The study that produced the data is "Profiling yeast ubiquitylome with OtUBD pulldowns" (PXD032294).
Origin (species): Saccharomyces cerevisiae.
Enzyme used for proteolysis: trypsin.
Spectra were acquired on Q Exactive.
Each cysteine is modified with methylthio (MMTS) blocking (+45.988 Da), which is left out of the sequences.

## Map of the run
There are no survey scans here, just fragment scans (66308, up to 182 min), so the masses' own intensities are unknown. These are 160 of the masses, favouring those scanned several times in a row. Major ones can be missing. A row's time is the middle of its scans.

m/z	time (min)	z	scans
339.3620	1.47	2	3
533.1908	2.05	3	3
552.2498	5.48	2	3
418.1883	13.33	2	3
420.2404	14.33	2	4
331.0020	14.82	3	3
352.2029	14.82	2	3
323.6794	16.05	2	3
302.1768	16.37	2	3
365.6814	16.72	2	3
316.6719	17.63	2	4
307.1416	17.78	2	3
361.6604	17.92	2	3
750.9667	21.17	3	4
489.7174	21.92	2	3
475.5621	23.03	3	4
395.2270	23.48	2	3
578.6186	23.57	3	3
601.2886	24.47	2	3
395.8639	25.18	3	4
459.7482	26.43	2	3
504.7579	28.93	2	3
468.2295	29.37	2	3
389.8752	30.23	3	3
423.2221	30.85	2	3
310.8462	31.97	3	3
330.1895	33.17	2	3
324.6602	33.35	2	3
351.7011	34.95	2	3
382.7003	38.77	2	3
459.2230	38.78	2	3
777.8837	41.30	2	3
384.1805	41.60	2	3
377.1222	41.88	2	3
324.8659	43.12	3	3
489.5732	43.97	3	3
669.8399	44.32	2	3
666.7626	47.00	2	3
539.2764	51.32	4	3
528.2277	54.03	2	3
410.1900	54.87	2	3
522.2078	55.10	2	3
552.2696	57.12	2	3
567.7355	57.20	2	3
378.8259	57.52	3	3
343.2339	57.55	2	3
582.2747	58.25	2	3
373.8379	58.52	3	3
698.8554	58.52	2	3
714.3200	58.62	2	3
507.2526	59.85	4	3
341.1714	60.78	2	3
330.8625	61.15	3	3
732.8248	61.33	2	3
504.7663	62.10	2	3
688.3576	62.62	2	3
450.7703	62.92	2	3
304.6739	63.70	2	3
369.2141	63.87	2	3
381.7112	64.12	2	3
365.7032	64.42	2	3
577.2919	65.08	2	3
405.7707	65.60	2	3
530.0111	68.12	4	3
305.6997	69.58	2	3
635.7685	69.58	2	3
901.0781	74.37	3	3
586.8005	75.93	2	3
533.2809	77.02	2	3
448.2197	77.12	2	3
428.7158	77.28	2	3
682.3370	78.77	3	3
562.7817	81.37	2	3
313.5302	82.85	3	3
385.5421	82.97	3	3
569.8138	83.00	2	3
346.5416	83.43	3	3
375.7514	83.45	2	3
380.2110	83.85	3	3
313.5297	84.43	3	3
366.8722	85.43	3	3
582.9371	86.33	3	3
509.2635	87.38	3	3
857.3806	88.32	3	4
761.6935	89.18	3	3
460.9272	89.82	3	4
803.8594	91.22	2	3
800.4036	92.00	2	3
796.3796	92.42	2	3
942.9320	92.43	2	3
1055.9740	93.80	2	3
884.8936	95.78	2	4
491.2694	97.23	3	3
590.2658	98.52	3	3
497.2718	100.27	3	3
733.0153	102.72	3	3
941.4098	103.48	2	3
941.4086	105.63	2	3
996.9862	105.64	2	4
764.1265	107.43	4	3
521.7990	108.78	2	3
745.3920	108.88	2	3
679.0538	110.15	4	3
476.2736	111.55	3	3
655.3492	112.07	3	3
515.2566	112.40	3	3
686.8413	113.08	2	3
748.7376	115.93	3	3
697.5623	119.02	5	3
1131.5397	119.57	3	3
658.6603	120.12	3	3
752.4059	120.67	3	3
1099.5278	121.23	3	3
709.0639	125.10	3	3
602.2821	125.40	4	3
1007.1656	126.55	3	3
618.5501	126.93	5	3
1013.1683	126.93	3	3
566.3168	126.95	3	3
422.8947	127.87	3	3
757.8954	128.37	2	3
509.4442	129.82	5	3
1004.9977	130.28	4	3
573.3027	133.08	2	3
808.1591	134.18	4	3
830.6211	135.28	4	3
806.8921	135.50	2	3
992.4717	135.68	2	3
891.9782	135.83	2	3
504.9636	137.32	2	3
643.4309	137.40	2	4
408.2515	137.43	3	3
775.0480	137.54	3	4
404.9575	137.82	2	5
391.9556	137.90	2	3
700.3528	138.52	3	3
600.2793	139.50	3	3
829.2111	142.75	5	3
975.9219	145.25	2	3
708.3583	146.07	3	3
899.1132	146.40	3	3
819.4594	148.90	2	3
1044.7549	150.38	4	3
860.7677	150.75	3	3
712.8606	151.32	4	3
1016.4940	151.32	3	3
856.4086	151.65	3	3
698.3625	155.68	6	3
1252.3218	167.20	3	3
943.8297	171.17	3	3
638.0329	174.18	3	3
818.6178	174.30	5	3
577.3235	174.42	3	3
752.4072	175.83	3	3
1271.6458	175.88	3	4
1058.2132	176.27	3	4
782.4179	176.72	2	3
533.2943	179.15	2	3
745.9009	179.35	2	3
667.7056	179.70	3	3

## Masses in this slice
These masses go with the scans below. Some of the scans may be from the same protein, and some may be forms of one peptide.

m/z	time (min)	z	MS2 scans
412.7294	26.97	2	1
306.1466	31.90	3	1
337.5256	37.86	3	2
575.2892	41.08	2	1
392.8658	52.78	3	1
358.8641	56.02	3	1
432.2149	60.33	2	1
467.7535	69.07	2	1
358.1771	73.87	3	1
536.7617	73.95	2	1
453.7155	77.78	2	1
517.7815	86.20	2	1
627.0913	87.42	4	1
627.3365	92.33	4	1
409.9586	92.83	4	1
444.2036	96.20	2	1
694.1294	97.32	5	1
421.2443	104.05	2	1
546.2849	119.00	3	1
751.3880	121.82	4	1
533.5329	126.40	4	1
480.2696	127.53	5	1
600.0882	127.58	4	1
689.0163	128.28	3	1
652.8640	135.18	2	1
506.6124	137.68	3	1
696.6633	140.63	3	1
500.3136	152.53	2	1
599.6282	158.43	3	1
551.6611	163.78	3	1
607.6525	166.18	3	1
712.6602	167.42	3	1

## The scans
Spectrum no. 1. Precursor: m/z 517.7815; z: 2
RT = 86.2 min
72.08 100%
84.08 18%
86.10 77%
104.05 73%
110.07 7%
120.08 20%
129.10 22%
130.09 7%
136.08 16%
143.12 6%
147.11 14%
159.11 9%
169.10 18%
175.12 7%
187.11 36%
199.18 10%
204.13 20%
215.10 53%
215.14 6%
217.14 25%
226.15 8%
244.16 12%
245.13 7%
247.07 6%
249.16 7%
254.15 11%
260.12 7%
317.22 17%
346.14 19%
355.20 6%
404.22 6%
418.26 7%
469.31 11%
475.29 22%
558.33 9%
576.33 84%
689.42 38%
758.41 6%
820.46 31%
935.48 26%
Peak annotations: 72.08 immonium V; 576.33 y6; 86.10 immonium L/I; 104.05 immonium M; 215.10 b2; 689.42 y7; 187.11 a2; 820.46 y8; 935.48 y9; 217.14 internal-MI-CO; 129.10 y1-H2O; 475.29 y5; 204.13 y2; 346.14 b3; 84.08 immonium K-NH3; 317.22 y3; 147.11 y1; 558.33 y6-H2O; 130.09 y1-NH3; 418.26 y4; 260.12 internal-TGT; 245.13 internal-MI; 215.14 internal-IT; 247.07 internal-DM
Proposed peptide: VDMITGTLGK (confidence 99%)
Protein: 5-aminolevulinate synthase, mitochondrial (HEM1, P09950)

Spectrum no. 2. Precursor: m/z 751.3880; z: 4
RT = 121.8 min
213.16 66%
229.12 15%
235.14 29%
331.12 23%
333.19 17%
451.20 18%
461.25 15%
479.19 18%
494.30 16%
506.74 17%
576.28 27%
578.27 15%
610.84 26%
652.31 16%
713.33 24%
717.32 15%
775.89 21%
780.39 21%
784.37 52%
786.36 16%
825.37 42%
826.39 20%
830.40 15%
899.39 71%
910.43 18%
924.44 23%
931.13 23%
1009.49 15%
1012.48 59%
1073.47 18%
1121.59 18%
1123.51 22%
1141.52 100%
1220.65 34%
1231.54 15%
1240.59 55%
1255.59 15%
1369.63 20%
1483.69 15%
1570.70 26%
Peak annotations: 1141.52 y9; 899.39 y7; 213.16 b2; 1012.48 y8; 1240.59 y10; 784.37 y6; 1220.65 b11; 576.28 y4; 610.84 b11^2+; 1570.70 y13; 713.33 y5; 331.12 internal-SNE; 1123.51 y9-H2O; 1369.63 y11; 826.39 y14-H2O^2+; 506.74 y8^2+; 333.19 y2; 229.12 internal-ID; 461.25 y3; 1483.69 y12
Proposed peptide: LVGQESIHKIDIVSNEVEIDAHDQWK (confidence 99%)
Protein: Polyol phosphate phosphatase PYP1 (PYP1, P53981)

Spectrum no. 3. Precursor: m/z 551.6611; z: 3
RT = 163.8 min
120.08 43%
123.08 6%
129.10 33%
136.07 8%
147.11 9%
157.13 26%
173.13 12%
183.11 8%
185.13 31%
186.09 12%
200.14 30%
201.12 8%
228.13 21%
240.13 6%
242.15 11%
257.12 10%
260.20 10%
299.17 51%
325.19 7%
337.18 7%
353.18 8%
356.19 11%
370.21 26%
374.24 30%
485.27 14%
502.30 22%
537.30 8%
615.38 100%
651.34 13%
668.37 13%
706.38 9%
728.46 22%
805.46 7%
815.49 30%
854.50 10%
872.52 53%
Peak annotations: 615.38 y5; 872.52 y8; 299.17 b3; 129.10 y1-H2O; 185.13 b2; 200.14 internal-NL-CO; 374.24 y3; 815.49 y7; 157.13 a2; 370.21 internal-ANLA; 502.30 y4; 728.46 y6; 228.13 internal-NL; 485.27 y4-NH3; 668.37 b7; 651.34 b7-NH3; 173.13 internal-SI-CO; 186.09 internal-AN; 242.15 internal-LQ; 356.19 internal-LQN; 854.50 y8-H2O; 257.12 internal-AAN; 260.20 y2; 147.11 y1; 183.11 internal-SI-H2O; 201.12 internal-SI; 537.30 b6-NH3
Proposed peptide: IANLAANLGSILQNLK (confidence 99%)
Protein: Putative alanyl-tRNA editing protein alaX (YNL040W, P53960)

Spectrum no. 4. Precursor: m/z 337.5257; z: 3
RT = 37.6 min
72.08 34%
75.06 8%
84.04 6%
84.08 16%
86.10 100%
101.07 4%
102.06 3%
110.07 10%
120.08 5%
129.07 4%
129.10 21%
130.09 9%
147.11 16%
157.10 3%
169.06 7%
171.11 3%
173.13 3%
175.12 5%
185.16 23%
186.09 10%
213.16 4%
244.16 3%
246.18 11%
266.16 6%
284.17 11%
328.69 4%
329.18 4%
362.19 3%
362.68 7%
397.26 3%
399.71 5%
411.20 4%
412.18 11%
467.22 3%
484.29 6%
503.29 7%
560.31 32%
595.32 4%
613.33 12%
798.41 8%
Peak annotations: 86.10 immonium L/I; 72.08 immonium V; 185.16 a2; 129.10 y1-H2O; 147.11 y1; 84.08 immonium K-NH3; 613.33 y5; 284.17 y2; 186.09 internal-GQ; 110.07 immonium H; 130.09 y1-NH3; 798.41 y7; 362.68 y6-NH3^2+; 484.29 y4; 266.16 y2-H2O; 84.04 immonium E-H2O; 399.71 y7^2+; 595.32 y5-H2O; 101.07 immonium Q; 213.16 b2; 102.06 immonium E; 467.22 internal-ESIH; 397.26 y3; 157.10 internal-VG; 362.19 y6-H2O^2+
Proposed peptide: LVGQESIHK (confidence 99%)
Protein: Polyol phosphate phosphatase PYP1 (PYP1, P53981)

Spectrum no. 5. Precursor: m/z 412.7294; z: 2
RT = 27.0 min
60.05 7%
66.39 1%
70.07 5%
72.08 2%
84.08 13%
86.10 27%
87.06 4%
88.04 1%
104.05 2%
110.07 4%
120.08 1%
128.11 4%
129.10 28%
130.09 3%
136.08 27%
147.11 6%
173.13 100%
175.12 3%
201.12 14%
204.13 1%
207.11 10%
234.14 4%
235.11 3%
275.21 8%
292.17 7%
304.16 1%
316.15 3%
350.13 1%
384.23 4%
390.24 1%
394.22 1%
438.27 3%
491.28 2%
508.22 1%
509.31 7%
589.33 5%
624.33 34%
Peak annotations: 173.13 a2; 624.33 y5; 129.10 y1-H2O; 86.10 immonium L/I; 136.08 immonium Y; 201.12 b2; 84.08 immonium K-NH3; 207.11 internal-AY-CO; 275.21 y2; 292.17 internal-YK; 509.31 y4; 60.05 a1; 147.11 y1; 130.09 y1-NH3; 316.15 b3; 235.11 internal-AY; 438.27 y3; 350.13 internal-DAY; 88.04 immonium D
Proposed peptide: SIDAYKK (confidence 99%)
Protein: Polyol phosphate phosphatase PYP1 (PYP1, P53981)

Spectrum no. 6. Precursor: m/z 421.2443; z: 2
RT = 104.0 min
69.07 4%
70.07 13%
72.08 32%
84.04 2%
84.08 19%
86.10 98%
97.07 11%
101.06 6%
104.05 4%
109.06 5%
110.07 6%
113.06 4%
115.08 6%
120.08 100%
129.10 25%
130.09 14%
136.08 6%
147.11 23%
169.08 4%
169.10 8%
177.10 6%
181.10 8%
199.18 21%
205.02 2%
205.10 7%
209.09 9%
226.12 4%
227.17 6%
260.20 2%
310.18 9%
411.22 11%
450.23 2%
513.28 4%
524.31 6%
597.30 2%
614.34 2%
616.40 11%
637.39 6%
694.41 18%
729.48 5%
Peak annotations: 120.08 immonium F; 86.10 immonium L/I; 129.10 y1-H2O; 147.11 y1; 199.18 internal-LL-CO; 84.08 immonium K-NH3; 694.41 y6; 130.09 y1-NH3; 411.22 y3; 310.18 y2; 205.10 b2; 177.10 a2; 136.08 immonium Y; 227.17 internal-LL; 524.31 y4; 637.39 y5
Proposed peptide: FGLLTYK (confidence 99%)
Protein: Dipeptidyl aminopeptidase B (DAP2, P18962)

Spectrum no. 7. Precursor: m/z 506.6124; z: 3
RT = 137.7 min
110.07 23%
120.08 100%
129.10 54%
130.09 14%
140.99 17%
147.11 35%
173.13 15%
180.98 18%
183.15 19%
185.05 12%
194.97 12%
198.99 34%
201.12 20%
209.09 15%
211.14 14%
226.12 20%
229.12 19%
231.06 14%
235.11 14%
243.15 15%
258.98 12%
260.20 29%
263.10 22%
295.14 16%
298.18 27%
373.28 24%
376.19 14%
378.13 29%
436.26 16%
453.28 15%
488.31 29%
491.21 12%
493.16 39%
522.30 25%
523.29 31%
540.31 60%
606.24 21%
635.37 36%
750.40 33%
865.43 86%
Peak annotations: 120.08 immonium F; 865.43 y7; 540.31 b5; 129.10 y1-H2O; 493.16 internal-DDFD; 635.37 y5; 147.11 y1; 750.40 y6; 523.29 b5-NH3; 260.20 y2; 378.13 internal-DDF; 488.31 y4; 298.18 internal-PLS; 522.30 b5-H2O; 373.28 y3; 263.10 internal-DF; 226.12 b2-NH3; 201.12 internal-LS; 229.12 internal-ID; 183.15 internal-PL-CO; 436.26 b4-NH3; 243.15 b2; 173.13 internal-LS-CO; 453.28 b4; 376.19 internal-FDL; 231.06 internal-DD; 235.11 internal-DF-CO; 130.09 y1-NH3; 211.14 internal-PL; 491.21 internal-IDDF
Proposed peptide: NKPLSIDDFDLLK (confidence 99%)
Protein: Serine/threonine-protein kinase YPK1 (YPK1, P12688) (or a close relative)

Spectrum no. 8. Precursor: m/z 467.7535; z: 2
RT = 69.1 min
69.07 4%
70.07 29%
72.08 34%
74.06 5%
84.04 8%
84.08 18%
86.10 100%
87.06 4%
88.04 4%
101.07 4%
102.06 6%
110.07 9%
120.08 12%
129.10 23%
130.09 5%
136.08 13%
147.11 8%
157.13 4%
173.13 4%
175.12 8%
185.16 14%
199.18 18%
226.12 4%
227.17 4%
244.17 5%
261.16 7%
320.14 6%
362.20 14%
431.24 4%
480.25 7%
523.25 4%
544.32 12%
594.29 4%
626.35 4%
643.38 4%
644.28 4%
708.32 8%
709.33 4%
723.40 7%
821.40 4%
Peak annotations: 86.10 immonium L/I; 129.10 y1-H2O; 199.18 a2; 84.08 immonium K-NH3; 120.08 immonium F; 147.11 y1; 261.16 y2; 130.09 y1-NH3; 227.17 b2; 87.06 immonium N; 821.40 y7; 594.29 y5; 523.25 y4; 88.04 immonium D
Proposed peptide: ILNAFDNK (confidence 99%)
Protein: Uridine kinase (URK1, P27515)

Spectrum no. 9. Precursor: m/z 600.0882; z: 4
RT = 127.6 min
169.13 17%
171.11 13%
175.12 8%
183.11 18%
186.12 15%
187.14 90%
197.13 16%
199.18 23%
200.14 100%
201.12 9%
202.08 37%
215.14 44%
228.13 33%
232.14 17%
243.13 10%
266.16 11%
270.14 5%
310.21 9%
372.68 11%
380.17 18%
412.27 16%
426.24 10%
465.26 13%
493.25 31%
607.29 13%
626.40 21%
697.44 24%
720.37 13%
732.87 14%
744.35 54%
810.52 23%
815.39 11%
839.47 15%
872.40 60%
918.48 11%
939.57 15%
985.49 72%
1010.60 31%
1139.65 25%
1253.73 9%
Peak annotations: 200.14 a2; 228.13 b2; 1010.60 y9; 493.25 b5; 1139.65 y10; 697.44 y6; 810.52 y7; 626.40 y5; 380.17 internal-AGHN; 412.27 y3; 939.57 y8; 839.47 y15^2+; 465.26 a5; 607.29 b6; 720.37 b7; 918.48 b9; 426.24 internal-NIPT
Proposed peptide: NIAGHNIPTLNLEAELATLHKK (confidence 99%)
Protein: 5-aminolevulinate synthase, mitochondrial (HEM1, P09950)

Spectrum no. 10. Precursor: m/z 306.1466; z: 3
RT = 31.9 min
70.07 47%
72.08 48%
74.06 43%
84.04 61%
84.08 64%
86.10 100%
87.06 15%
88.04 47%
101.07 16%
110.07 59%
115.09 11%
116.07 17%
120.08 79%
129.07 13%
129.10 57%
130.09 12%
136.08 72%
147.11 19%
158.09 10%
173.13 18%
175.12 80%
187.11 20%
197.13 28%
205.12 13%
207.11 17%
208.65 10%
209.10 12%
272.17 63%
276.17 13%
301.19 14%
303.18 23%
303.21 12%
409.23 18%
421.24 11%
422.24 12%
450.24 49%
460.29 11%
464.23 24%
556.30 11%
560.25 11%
Peak annotations: 175.12 y1; 120.08 immonium F; 272.17 y2; 110.07 immonium H; 88.04 a1; 70.07 immonium P; 74.06 immonium T; 409.23 y3; 205.12 y3^2+; 556.30 y4; 158.09 y1-NH3
Proposed peptide: DGTSFHPR (confidence 99%)
Protein: Dipeptidyl aminopeptidase B (DAP2, P18962)

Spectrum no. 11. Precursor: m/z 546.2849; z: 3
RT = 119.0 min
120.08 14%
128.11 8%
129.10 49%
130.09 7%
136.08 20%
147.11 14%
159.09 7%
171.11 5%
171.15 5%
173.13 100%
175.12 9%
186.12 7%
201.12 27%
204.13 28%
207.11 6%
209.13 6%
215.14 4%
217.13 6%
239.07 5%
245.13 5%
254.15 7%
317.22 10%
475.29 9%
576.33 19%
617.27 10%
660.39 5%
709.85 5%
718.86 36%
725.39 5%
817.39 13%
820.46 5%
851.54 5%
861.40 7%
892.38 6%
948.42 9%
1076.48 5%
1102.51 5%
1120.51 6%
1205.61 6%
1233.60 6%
Against scan 1, this peptide measures about 602.28 Da heavier. The peaks in common include that scan's y1, y2, y3, y5, y6 and y8. Shifted by that mass: that scan's b2 to 817.39 (b7 here), b3 to 948.42 (b8 here).
Peak annotations: 173.13 a2; 129.10 y1-H2O; 718.86 y13^2+; 204.13 y2; 201.12 b2; 576.33 y6; 147.11 y1; 817.39 b7; 317.22 y3; 475.29 y5; 948.42 b8; 186.12 y2-H2O; 130.09 y1-NH3; 820.46 y8; 171.11 internal-LG; 709.85 y13-H2O^2+; 215.14 internal-IT
Proposed peptide: TVMDRVDMITGTLGK (confidence 99%)
Protein: 5-aminolevulinate synthase, mitochondrial (HEM1, P09950)

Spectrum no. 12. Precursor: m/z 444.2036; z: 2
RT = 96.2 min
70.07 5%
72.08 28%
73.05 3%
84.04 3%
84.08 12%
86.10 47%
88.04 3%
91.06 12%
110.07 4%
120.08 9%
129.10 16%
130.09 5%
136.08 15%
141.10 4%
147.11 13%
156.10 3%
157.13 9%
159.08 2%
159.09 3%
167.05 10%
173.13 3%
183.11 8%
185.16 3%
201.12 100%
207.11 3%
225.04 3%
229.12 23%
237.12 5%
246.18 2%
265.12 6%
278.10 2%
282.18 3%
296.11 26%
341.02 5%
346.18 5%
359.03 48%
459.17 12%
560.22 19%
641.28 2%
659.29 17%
Peak annotations: 201.12 a2; 86.10 immonium L/I; 72.08 immonium V; 296.11 y2; 229.12 b2; 560.22 y4; 659.29 y5; 129.10 y1-H2O; 136.08 immonium Y; 147.11 y1; 459.17 y3; 84.08 immonium K-NH3; 265.12 internal-TY; 237.12 internal-TY-CO; 130.09 y1-NH3; 88.04 a1; 278.10 y2-H2O; 641.28 y5-H2O
Proposed peptide: DLVTYCK (confidence 99%)
Protein: Polyol phosphate phosphatase PYP1 (PYP1, P53981)

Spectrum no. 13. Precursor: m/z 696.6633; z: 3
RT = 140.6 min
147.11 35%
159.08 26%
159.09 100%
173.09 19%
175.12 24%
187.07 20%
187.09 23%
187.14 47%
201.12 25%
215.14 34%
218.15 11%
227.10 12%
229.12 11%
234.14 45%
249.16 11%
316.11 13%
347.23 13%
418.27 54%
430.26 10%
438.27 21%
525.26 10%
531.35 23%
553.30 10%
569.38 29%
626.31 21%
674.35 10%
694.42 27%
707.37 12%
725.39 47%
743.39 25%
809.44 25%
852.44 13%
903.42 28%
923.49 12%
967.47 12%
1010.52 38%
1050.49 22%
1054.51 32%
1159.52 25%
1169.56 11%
Peak annotations: 159.09 immonium W; 418.27 y4; 725.39 b7-H2O; 234.14 y2; 1010.52 y9; 147.11 y1; 694.42 y6; 159.08 internal-AD-CO; 743.39 b7; 1159.52 y10; 201.12 y4-NH3^2+; 809.44 y7; 531.35 y5; 626.31 b6-H2O; 187.07 internal-AD; 173.09 a2; 347.23 y3; 316.11 b3; 923.49 y8; 525.26 b5-H2O
Proposed peptide: EADKVTVWCSNDYLALSK (confidence 99%)
Protein: 5-aminolevulinate synthase, mitochondrial (HEM1, P09950)

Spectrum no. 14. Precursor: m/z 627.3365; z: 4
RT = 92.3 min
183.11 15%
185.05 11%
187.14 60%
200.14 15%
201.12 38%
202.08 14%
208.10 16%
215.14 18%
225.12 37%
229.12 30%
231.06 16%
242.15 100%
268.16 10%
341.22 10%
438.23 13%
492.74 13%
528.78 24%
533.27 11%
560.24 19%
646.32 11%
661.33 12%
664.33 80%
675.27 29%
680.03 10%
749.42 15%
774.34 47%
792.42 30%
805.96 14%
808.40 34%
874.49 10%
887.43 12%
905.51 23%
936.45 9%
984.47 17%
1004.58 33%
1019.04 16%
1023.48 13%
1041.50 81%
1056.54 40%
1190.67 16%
Peak annotations: 242.15 b2; 664.33 y5; 225.12 b2-NH3; 1004.58 y8; 792.42 y6; 905.51 y7; 1190.67 y10; 1019.04 y18^2+; 749.42 y13^2+; 805.96 y14^2+; 438.23 y3; 646.32 y5-H2O; 341.22 b3; 874.49 y15^2+
Proposed peptide: LQVESSN(deam)HIGIHSVVIKPEYQK (confidence 90%)
Protein: Polyamine N-acetyltransferase 1 (PAA1, Q12447)

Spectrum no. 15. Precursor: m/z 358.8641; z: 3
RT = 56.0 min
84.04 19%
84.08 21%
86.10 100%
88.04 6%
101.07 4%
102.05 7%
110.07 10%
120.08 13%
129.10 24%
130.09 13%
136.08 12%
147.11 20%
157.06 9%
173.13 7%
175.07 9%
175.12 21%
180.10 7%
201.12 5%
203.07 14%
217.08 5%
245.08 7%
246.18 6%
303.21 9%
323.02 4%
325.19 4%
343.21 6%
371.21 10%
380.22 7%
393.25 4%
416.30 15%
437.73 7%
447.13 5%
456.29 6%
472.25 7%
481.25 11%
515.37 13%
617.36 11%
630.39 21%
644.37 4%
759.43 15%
Peak annotations: 86.10 immonium L/I; 630.39 y5; 175.12 y1; 84.08 immonium K-NH3; 84.04 immonium E-H2O; 759.43 y6; 416.30 y3; 203.07 internal-SD; 515.37 y4; 481.25 y8^2+; 371.21 y6-H2O^2+; 175.07 internal-SD-CO; 303.21 y2; 245.08 internal-DE; 380.22 y6^2+; 102.05 immonium E; 173.13 a2; 437.73 y7^2+; 88.04 immonium D; 217.08 internal-DE-CO; 201.12 b2; 447.13 internal-SDED
Proposed peptide: LSDEDVLKR (confidence 99%)
Protein: Replication factor C subunit 4 (RFC4, P40339)

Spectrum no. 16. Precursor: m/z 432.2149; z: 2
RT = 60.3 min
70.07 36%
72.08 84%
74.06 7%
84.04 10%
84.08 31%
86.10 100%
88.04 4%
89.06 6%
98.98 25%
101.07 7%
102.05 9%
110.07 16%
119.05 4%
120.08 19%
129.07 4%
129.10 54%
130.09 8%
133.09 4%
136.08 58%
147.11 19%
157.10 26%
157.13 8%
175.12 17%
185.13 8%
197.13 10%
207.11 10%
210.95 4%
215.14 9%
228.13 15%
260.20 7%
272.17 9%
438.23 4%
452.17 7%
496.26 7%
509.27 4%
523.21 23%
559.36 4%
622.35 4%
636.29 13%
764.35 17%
Peak annotations: 86.10 immonium L/I; 72.08 immonium V; 129.10 a2; 157.10 b2; 523.21 y4; 175.12 y1; 764.35 y7; 228.13 b3; 636.29 y5; 84.04 immonium Q-NH3; 185.13 internal-AL; 157.13 internal-AL-CO; 101.07 immonium Q; 452.17 y3; 129.07 internal-GA
Proposed peptide: VGALACQR (confidence 99%)
Protein: Putative alanyl-tRNA editing protein alaX (YNL040W, P53960)

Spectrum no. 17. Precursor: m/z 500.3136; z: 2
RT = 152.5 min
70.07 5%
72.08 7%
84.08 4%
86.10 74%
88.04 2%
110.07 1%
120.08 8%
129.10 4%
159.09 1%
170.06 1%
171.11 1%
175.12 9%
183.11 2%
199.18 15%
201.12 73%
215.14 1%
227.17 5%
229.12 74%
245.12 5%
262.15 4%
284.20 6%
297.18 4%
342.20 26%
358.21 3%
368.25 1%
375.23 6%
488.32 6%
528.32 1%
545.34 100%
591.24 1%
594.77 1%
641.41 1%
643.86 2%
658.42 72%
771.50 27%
Peak annotations: 545.34 y5; 229.12 b2; 86.10 immonium L/I; 201.12 a2; 658.42 y6; 771.50 y7; 342.20 b3; 199.18 internal-LL-CO; 175.12 y1; 375.23 y3; 488.32 y4; 284.20 internal-LIG; 227.17 internal-LL; 245.12 y2-NH3; 262.15 y2; 358.21 y3-NH3; 88.04 a1; 528.32 y5-NH3; 171.11 internal-IG
Proposed peptide: DLLIGLLSR (confidence 99%)
Protein: Serine/threonine-protein kinase YPK1 (YPK1, P12688) (or a close relative)

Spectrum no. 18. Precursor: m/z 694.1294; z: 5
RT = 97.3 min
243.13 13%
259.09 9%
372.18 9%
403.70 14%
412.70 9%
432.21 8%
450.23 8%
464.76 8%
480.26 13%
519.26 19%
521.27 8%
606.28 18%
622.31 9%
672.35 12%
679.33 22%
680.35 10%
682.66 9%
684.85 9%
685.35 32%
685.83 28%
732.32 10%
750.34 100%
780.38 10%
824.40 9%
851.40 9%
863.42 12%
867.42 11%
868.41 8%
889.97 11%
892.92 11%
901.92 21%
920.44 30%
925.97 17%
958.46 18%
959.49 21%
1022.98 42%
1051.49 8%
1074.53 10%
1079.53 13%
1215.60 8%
Peak annotations: 750.34 y7; 1022.98 b18^2+; 920.44 y9; 901.92 b16^2+; 519.26 y4; 958.46 b17^2+; 606.28 y5; 1079.53 b19^2+; 243.13 internal-IE; 863.42 y8; 892.92 b16-H2O^2+; 732.32 y7-H2O; 259.09 internal-EE; 372.18 internal-ELE; 851.40 b15^2+; 432.21 y3; 1051.49 y10
Proposed peptide: TTDKKPVADRTEDDETIELEEMGIGSSSQER (confidence 90%)
Protein: Manganese transporter SMF2 (SMF2, P38778)

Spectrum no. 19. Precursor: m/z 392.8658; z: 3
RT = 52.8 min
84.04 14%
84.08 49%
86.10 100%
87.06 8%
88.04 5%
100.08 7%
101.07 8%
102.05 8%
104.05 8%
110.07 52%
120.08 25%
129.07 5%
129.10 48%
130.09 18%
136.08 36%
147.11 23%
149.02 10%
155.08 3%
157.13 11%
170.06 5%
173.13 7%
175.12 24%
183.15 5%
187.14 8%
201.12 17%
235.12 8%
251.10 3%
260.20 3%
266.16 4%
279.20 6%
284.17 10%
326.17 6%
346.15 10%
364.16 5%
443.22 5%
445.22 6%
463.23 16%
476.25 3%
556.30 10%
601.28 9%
Peak annotations: 86.10 immonium L/I; 110.07 immonium H; 84.08 immonium K-NH3; 129.10 y1-H2O; 147.11 y1; 130.09 y1-NH3; 463.23 b4; 84.04 immonium E-H2O; 284.17 y2; 346.15 b3-H2O; 601.28 y5; 235.12 b2; 104.05 immonium M; 102.05 immonium E; 326.17 internal-PEV; 445.22 b4-H2O; 88.04 immonium D; 364.16 b3; 266.16 y2-H2O
Proposed peptide: HPEVLDAMHK (confidence 99%)
Protein: 5-aminolevulinate synthase, mitochondrial (HEM1, P09950)

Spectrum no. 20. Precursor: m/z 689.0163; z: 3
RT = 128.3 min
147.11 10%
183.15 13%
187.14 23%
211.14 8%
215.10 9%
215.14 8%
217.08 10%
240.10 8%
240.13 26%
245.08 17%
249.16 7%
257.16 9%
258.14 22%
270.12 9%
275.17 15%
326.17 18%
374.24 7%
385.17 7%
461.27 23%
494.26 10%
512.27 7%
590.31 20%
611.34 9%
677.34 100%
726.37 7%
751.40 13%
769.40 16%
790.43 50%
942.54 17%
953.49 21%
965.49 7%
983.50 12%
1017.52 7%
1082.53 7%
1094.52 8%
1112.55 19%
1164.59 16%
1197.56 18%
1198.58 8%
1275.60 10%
Peak annotations: 677.34 y6; 790.43 y7; 240.13 b2-H2O; 461.27 y4; 258.14 b2; 953.49 y8; 590.31 y5; 1112.55 b10; 326.17 internal-PID; 1197.56 y10; 245.08 internal-DE; 769.40 b7; 275.17 y2; 751.40 b7-H2O; 183.15 internal-PI-CO; 983.50 b9; 217.08 internal-SE; 147.11 y1; 1275.60 b11; 257.16 y2-H2O; 611.34 internal-PIDSVV; 215.10 internal-VD; 211.14 internal-PI; 1094.52 b10-H2O; 512.27 internal-PIDSV; 374.24 y3; 965.49 b9-H2O; 1082.53 y9
Proposed peptide: EKPIDSVVDEYLSESVQK (confidence 99%)
Protein: Serine/threonine-protein kinase YPK1 (YPK1, P12688)

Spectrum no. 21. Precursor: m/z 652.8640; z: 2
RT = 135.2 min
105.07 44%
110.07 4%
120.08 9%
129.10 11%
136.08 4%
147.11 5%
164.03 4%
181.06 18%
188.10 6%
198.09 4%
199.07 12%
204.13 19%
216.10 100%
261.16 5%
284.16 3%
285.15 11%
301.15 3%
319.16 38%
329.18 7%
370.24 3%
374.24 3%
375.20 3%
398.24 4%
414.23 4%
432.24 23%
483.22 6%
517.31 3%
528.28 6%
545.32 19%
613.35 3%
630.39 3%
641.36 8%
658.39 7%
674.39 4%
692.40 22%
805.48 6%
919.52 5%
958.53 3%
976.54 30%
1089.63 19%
Peak annotations: 216.10 b2; 319.16 y3; 976.54 y9; 432.24 y4; 692.40 y6; 204.13 y2; 1089.63 y10; 545.32 y5; 199.07 b2-NH3; 129.10 y1-H2O; 285.15 internal-IGN; 120.08 immonium F; 329.18 b3; 805.48 y7; 188.10 a2; 483.22 b5-NH3; 147.11 y1; 261.16 internal-IF; 919.52 y8; 398.24 internal-IGNI; 414.23 y4-H2O; 198.09 b2-H2O; 301.15 y3-H2O; 375.20 internal-NIF; 374.24 internal-IFL
Proposed peptide: SQIGNIFLLN(deam)GK (confidence 99%)
Protein: Transposon Ty1-JR1 Gag-Pol polyprotein (TY1B-JR1, P47098) (or a close relative)

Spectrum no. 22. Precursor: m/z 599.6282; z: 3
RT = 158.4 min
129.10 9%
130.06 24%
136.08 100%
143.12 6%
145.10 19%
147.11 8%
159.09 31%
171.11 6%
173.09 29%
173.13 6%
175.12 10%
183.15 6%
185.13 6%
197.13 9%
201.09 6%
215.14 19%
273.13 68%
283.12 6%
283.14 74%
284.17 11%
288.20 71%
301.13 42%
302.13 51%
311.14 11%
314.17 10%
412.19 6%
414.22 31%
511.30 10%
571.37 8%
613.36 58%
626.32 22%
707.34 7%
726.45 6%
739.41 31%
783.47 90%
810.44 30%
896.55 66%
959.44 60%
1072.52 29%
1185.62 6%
Peak annotations: 136.08 immonium Y; 283.14 a2; 959.44 y8; 302.13 internal-TAE; 739.41 y6; 810.44 y7; 1072.52 y9; 626.32 y5; 311.14 b2; 284.17 y2; 511.30 y4; 314.17 internal-AEL; 129.10 y1-H2O; 147.11 y1; 707.34 b6-H2O; 412.19 b3
Proposed peptide: FYTAELLCALDNLHK (confidence 99%)
Protein: Serine/threonine-protein kinase YPK1 (YPK1, P12688)

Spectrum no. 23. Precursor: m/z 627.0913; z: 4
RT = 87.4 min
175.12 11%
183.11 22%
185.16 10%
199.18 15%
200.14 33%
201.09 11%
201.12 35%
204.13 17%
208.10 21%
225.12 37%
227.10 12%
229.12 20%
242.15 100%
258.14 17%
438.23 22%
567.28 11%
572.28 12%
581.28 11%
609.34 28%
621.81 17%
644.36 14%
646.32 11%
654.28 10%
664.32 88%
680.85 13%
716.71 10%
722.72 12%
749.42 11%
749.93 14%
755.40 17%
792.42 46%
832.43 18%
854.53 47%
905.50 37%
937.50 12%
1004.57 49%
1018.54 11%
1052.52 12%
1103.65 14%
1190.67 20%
Against scan 14, the neutral mass is about 0.98 Da lighter. Shared peaks include scan 14's b2, y3, y5, y6, y7, y8, y10 and y13^2+. Moved by the same mass, divided by the ion's charge: that scan's y18^2+ to 1018.54.
Peak annotations: 242.15 b2; 664.32 y5; 1004.57 y8; 792.42 y6; 905.50 y7; 225.12 b2-NH3; 201.12 internal-VE-CO; 438.23 y3; 1190.67 y10; 229.12 internal-VE; 755.40 y20^3+; 258.14 y2-NH3; 1103.65 y9; 749.93 y13^2+ isotope; 227.10 internal-PE; 567.28 y4; 646.32 y5-H2O; 749.42 y13^2+; 1018.54 y18^2+
Proposed peptide: LQVESSNHIGIHSVVIKPEYQK (confidence 99%)
Protein: Polyamine N-acetyltransferase 1 (PAA1, Q12447)

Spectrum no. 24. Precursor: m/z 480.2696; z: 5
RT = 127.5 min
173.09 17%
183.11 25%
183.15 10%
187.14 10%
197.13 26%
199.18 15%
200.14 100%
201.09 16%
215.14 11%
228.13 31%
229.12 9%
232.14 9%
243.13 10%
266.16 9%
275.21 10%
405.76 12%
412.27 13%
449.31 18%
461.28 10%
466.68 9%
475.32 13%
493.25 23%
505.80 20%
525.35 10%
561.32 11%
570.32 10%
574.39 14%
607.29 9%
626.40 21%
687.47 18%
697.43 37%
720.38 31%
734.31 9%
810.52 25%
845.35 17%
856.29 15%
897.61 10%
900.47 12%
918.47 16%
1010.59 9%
The same neutral mass as scan 9, at another charge and at about the same time. Shared peaks include scan 9's b6, b7, b9, y3, y5, y6, y7 and y9.
Peak annotations: 200.14 a2; 697.43 y6; 228.13 b2; 720.38 b7; 197.13 internal-TL-H2O; 810.52 y7; 493.25 b5; 626.40 y5; 505.80 y9^2+; 173.09 internal-AT; 918.47 b9; 201.09 internal-EA; 412.27 y3; 405.76 y7^2+; 900.47 b9-H2O; 561.32 y10-H2O^2+; 215.14 internal-TL; 275.21 y2; 525.35 y4; 243.13 internal-LE; 570.32 y10^2+; 461.28 y8-H2O^2+; 187.14 internal-TL-CO; 266.16 internal-HK; 607.29 b6; 1010.59 y9
Proposed peptide: NIAGHNIPTLNLEAELATLHKK (confidence 99%)
Protein: 5-aminolevulinate synthase, mitochondrial (HEM1, P09950)
Looks chimeric with: NLIDSPILVSLKK [z=3] - 475.32 y4; 574.39 y5; 687.47 y6; 897.61 y8

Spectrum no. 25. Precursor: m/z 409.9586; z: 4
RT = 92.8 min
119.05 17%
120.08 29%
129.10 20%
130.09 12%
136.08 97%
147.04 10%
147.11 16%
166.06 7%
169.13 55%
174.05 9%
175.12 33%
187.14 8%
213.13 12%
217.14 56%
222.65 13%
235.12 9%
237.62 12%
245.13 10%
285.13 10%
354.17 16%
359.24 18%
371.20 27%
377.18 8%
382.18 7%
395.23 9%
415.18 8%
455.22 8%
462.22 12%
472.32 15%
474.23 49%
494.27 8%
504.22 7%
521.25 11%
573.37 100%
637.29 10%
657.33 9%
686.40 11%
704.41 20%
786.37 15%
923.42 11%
Peak annotations: 120.08 b2-H2O^2+; 371.20 b3; 129.10 y1-H2O; 354.17 b3-NH3; 147.11 y1; 786.37 y6; 462.22 y7^2+; 130.09 y1-NH3; 923.42 y7; 657.33 y5; 395.23 y3
Proposed peptide: KQNVPFHEFDTFK (confidence 99%)
Protein: Polyol phosphate phosphatase PYP1 (PYP1, P53981)

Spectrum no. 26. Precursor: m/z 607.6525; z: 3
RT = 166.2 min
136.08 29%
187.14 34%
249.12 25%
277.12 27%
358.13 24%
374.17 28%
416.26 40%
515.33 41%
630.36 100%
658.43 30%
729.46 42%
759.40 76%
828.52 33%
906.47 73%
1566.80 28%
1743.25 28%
Peak annotations: 630.36 y5; 759.40 y6; 906.47 y7; 515.33 y4; 416.26 y3; 374.17 internal-PFE; 277.12 internal-FE; 249.12 internal-FE-CO
Proposed peptide: IDPFESLLFEDVLQR (confidence 90%)
Protein: Presequence protease, mitochondrial (CYM1, P32898)

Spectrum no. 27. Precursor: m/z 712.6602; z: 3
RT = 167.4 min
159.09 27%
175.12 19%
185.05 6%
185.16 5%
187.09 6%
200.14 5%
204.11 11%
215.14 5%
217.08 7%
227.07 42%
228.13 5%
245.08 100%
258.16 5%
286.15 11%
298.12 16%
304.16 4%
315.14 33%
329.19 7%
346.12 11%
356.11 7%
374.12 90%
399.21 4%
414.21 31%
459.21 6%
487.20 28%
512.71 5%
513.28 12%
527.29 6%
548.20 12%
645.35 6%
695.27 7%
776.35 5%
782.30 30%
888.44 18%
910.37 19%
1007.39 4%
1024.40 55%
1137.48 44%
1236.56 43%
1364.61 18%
Peak annotations: 245.08 b2; 374.12 b3; 1024.40 y8; 1137.48 y9; 1236.56 y10; 227.07 b2-H2O; 315.14 internal-WQ; 414.21 internal-VWQ; 782.30 y6; 487.20 b4; 159.09 immonium W; 910.37 y7; 175.12 y1; 1364.61 y11; 548.20 y4; 513.28 internal-VWQV; 286.15 internal-VW; 346.12 a3; 695.27 y5; 217.08 a2; 356.11 b3-H2O; 527.29 internal-IVWQ; 459.21 a4; 200.14 internal-QV-CO; 258.16 internal-VW-CO; 512.71 y8^2+; 228.13 internal-QV; 399.21 y3
Proposed peptide: (ac)-SDEIVWQVINQSFCSHR (confidence 99%)
Protein: Protein MAK16 (MAK16, P10962)

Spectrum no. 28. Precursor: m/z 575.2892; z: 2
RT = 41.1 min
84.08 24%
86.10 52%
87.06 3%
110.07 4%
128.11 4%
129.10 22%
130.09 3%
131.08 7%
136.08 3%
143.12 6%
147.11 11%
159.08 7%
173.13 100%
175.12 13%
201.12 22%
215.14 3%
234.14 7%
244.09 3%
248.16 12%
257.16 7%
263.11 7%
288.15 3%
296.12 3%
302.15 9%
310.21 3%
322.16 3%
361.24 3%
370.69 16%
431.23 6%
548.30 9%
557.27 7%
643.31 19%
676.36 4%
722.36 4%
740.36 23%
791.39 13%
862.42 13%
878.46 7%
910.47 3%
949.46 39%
Peak annotations: 173.13 a2; 86.10 immonium L/I; 949.46 y9; 84.08 immonium K-NH3; 201.12 b2; 129.10 y1-H2O; 791.39 y7; 862.42 y8; 147.11 y1; 548.30 y5; 159.08 internal-SA; 131.08 internal-SA-CO; 234.14 y2; 676.36 y6; 244.09 internal-DQ; 87.06 immonium N; 130.09 y1-NH3; 288.15 b3
Proposed peptide: SISADQSNLSK (confidence 99%)
Protein: Uncharacterized protein YMR209C (YMR209C, Q03648)

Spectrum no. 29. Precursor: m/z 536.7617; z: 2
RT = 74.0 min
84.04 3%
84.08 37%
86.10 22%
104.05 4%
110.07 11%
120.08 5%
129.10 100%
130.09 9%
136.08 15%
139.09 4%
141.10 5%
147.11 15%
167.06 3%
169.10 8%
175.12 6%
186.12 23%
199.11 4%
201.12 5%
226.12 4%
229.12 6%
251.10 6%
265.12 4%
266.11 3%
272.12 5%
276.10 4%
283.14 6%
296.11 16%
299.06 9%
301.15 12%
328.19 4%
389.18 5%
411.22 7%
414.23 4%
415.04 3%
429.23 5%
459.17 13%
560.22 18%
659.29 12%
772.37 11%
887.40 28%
Against scan 12, the neutral mass is about 185.12 Da heavier. The peaks in common include that scan's y1, y2, y3, y4 and y5. Shifted by that mass: scan 12's b2 to 414.23 (b4 here).
Peak annotations: 129.10 y1-H2O; 84.08 immonium K-NH3; 887.40 y7; 186.12 b2; 86.10 immonium L/I; 560.22 y4; 296.11 y2; 136.08 immonium Y; 147.11 y1; 459.17 y3; 659.29 y5; 301.15 b3; 772.37 y6; 130.09 y1-NH3; 169.10 b2-NH3; 283.14 b3-H2O; 229.12 internal-DL; 429.23 internal-DLVT; 201.12 internal-VT; 414.23 b4; 328.19 internal-DLV; 265.12 internal-TY; 199.11 b4-NH3^2+
Proposed peptide: GKDLVTYCK (confidence 99%)
Protein: Polyol phosphate phosphatase PYP1 (PYP1, P53981)

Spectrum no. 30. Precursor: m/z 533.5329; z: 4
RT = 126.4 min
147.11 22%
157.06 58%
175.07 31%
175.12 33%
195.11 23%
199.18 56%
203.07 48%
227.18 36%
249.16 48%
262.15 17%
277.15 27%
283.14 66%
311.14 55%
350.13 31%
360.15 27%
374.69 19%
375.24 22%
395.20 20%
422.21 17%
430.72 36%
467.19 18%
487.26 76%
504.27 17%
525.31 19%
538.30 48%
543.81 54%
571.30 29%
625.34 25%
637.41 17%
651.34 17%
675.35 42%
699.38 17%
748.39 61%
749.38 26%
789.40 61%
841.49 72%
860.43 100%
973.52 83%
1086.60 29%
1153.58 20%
Peak annotations: 860.43 y8; 973.52 y9; 487.26 y9^2+; 430.72 y8^2+; 175.12 y1; 422.21 y8-NH3^2+; 262.15 y2
Proposed peptide: GLQSGDLERAQLGLGHAYSR as its M+3 isotope (confidence 90%)
Protein: Nucleolar protein 56 (NOP56, Q12460)

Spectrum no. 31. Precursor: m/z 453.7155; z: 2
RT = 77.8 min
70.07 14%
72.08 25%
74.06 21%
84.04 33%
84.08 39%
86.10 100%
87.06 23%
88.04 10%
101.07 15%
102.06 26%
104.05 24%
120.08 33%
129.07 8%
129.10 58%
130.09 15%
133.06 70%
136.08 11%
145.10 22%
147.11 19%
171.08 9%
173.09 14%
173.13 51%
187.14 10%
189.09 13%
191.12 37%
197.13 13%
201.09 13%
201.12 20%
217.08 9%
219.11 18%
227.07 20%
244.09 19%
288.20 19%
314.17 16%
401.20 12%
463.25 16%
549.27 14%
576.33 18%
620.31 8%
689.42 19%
Peak annotations: 86.10 immonium L/I; 133.06 y1; 173.13 a2; 84.04 immonium E-H2O; 102.06 immonium E; 72.08 immonium V; 104.05 immonium M; 87.06 immonium N; 74.06 a1; 201.12 b2; 244.09 y2-H2O; 314.17 internal-AEL; 401.20 b4
Proposed peptide: TVAELMEN (confidence 90%)
Protein: Polyol phosphate phosphatase PYP1 (PYP1, P53981)

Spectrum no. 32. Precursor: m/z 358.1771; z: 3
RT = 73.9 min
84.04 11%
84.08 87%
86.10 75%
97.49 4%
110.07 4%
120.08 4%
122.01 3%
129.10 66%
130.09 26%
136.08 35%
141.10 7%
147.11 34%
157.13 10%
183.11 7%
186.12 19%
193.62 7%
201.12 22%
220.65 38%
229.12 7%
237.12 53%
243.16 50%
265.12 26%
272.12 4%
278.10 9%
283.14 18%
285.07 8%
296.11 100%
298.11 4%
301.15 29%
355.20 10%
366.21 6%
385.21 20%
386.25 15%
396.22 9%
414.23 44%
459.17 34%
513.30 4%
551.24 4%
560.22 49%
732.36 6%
The same neutral mass as scan 29, at another charge and at about the same time. The peaks in common include scan 29's b2, b3, b4, y1, y2, y3 and y4.
Peak annotations: 296.11 y2; 84.08 immonium K-NH3; 86.10 immonium L/I; 129.10 y1-H2O; 237.12 internal-TY-CO; 560.22 y4; 414.23 b4; 136.08 immonium Y; 147.11 y1; 459.17 y3; 301.15 b3; 265.12 internal-TY; 130.09 y1-NH3; 201.12 internal-VT; 186.12 b2; 283.14 b3-H2O; 278.10 y2-H2O; 396.22 b4-H2O; 229.12 internal-DL; 183.11 internal-VT-H2O; 513.30 b5
Proposed peptide: GKDLVTYCK (confidence 99%)
Protein: Polyol phosphate phosphatase PYP1 (PYP1, P53981)

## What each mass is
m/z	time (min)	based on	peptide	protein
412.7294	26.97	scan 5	SIDAYKK	PYP1
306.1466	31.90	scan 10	DGTSFHPR	DAP2
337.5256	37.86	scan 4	LVGQESIHK	PYP1
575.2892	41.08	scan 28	SISADQSNLSK	YMR209C
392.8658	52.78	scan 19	HPEVLDAMHK	HEM1
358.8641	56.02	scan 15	LSDEDVLKR	RFC4
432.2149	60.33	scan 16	VGALACQR	YNL040W
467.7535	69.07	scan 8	ILNAFDNK	URK1
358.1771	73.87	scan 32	GKDLVTYCK	PYP1
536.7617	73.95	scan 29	GKDLVTYCK	PYP1
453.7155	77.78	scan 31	TVAELMEN	PYP1
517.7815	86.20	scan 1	VDMITGTLGK	HEM1
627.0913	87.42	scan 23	LQVESSNHIGIHSVVIKPEYQK	PAA1
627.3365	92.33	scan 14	LQVESSN(deam)HIGIHSVVIKPEYQK	PAA1
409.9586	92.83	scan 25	KQNVPFHEFDTFK	PYP1
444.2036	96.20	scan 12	DLVTYCK	PYP1
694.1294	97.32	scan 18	TTDKKPVADRTEDDETIELEEMGIGSSSQER	SMF2
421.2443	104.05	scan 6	FGLLTYK	DAP2
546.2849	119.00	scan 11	TVMDRVDMITGTLGK	HEM1
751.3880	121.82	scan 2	LVGQESIHKIDIVSNEVEIDAHDQWK	PYP1
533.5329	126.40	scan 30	GLQSGDLERAQLGLGHAYSR as its M+3 isotope	NOP56
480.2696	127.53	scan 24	NIAGHNIPTLNLEAELATLHKK	HEM1
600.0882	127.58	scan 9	NIAGHNIPTLNLEAELATLHKK	HEM1
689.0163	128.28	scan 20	EKPIDSVVDEYLSESVQK	YPK1
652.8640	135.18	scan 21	SQIGNIFLLN(deam)GK	TY1B-JR1 (or a close relative)
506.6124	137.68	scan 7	NKPLSIDDFDLLK	YPK1 (or a close relative)
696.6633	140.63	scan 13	EADKVTVWCSNDYLALSK	HEM1
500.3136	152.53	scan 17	DLLIGLLSR	YPK1 (or a close relative)
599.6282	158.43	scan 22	FYTAELLCALDNLHK	YPK1
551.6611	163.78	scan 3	IANLAANLGSILQNLK	YNL040W
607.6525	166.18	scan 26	IDPFESLLFEDVLQR	CYM1
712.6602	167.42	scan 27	(ac)-SDEIVWQVINQSFCSHR	MAK16

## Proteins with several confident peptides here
- Scans 1, 9, 11, 13, 19 and 24: 5 peptides of 5-aminolevulinate synthase, mitochondrial (HEM1, P09950). These scans cover residues 111-138, 152-173 and 323-337 of its 548 residues.
- Scans 2, 4, 5, 12, 25, 29, 31 and 32: 7 peptides of Polyol phosphate phosphatase PYP1 (PYP1, P53981). These scans cover residues 112-137, 153-159, 198-219 and 234-241 of its 241 residues.
- Scans 3 and 16: 2 peptides of Putative alanyl-tRNA editing protein alaX (YNL040W, P53960). These scans cover residues 10-17 and 405-420 of its 456 residues.
- Scans 6 and 10: 2 peptides of Dipeptidyl aminopeptidase B (DAP2, P18962). These scans cover residues 313-320 and 496-502 of its 818 residues.
- Scans 7, 17, 20 and 22: 4 peptides of Serine/threonine-protein kinase YPK1 (YPK1, P12688). These scans cover residues 339-351, 449-463, 574-582 and 639-656 of its 680 residues. 2 of the peptides could also come from a close relative.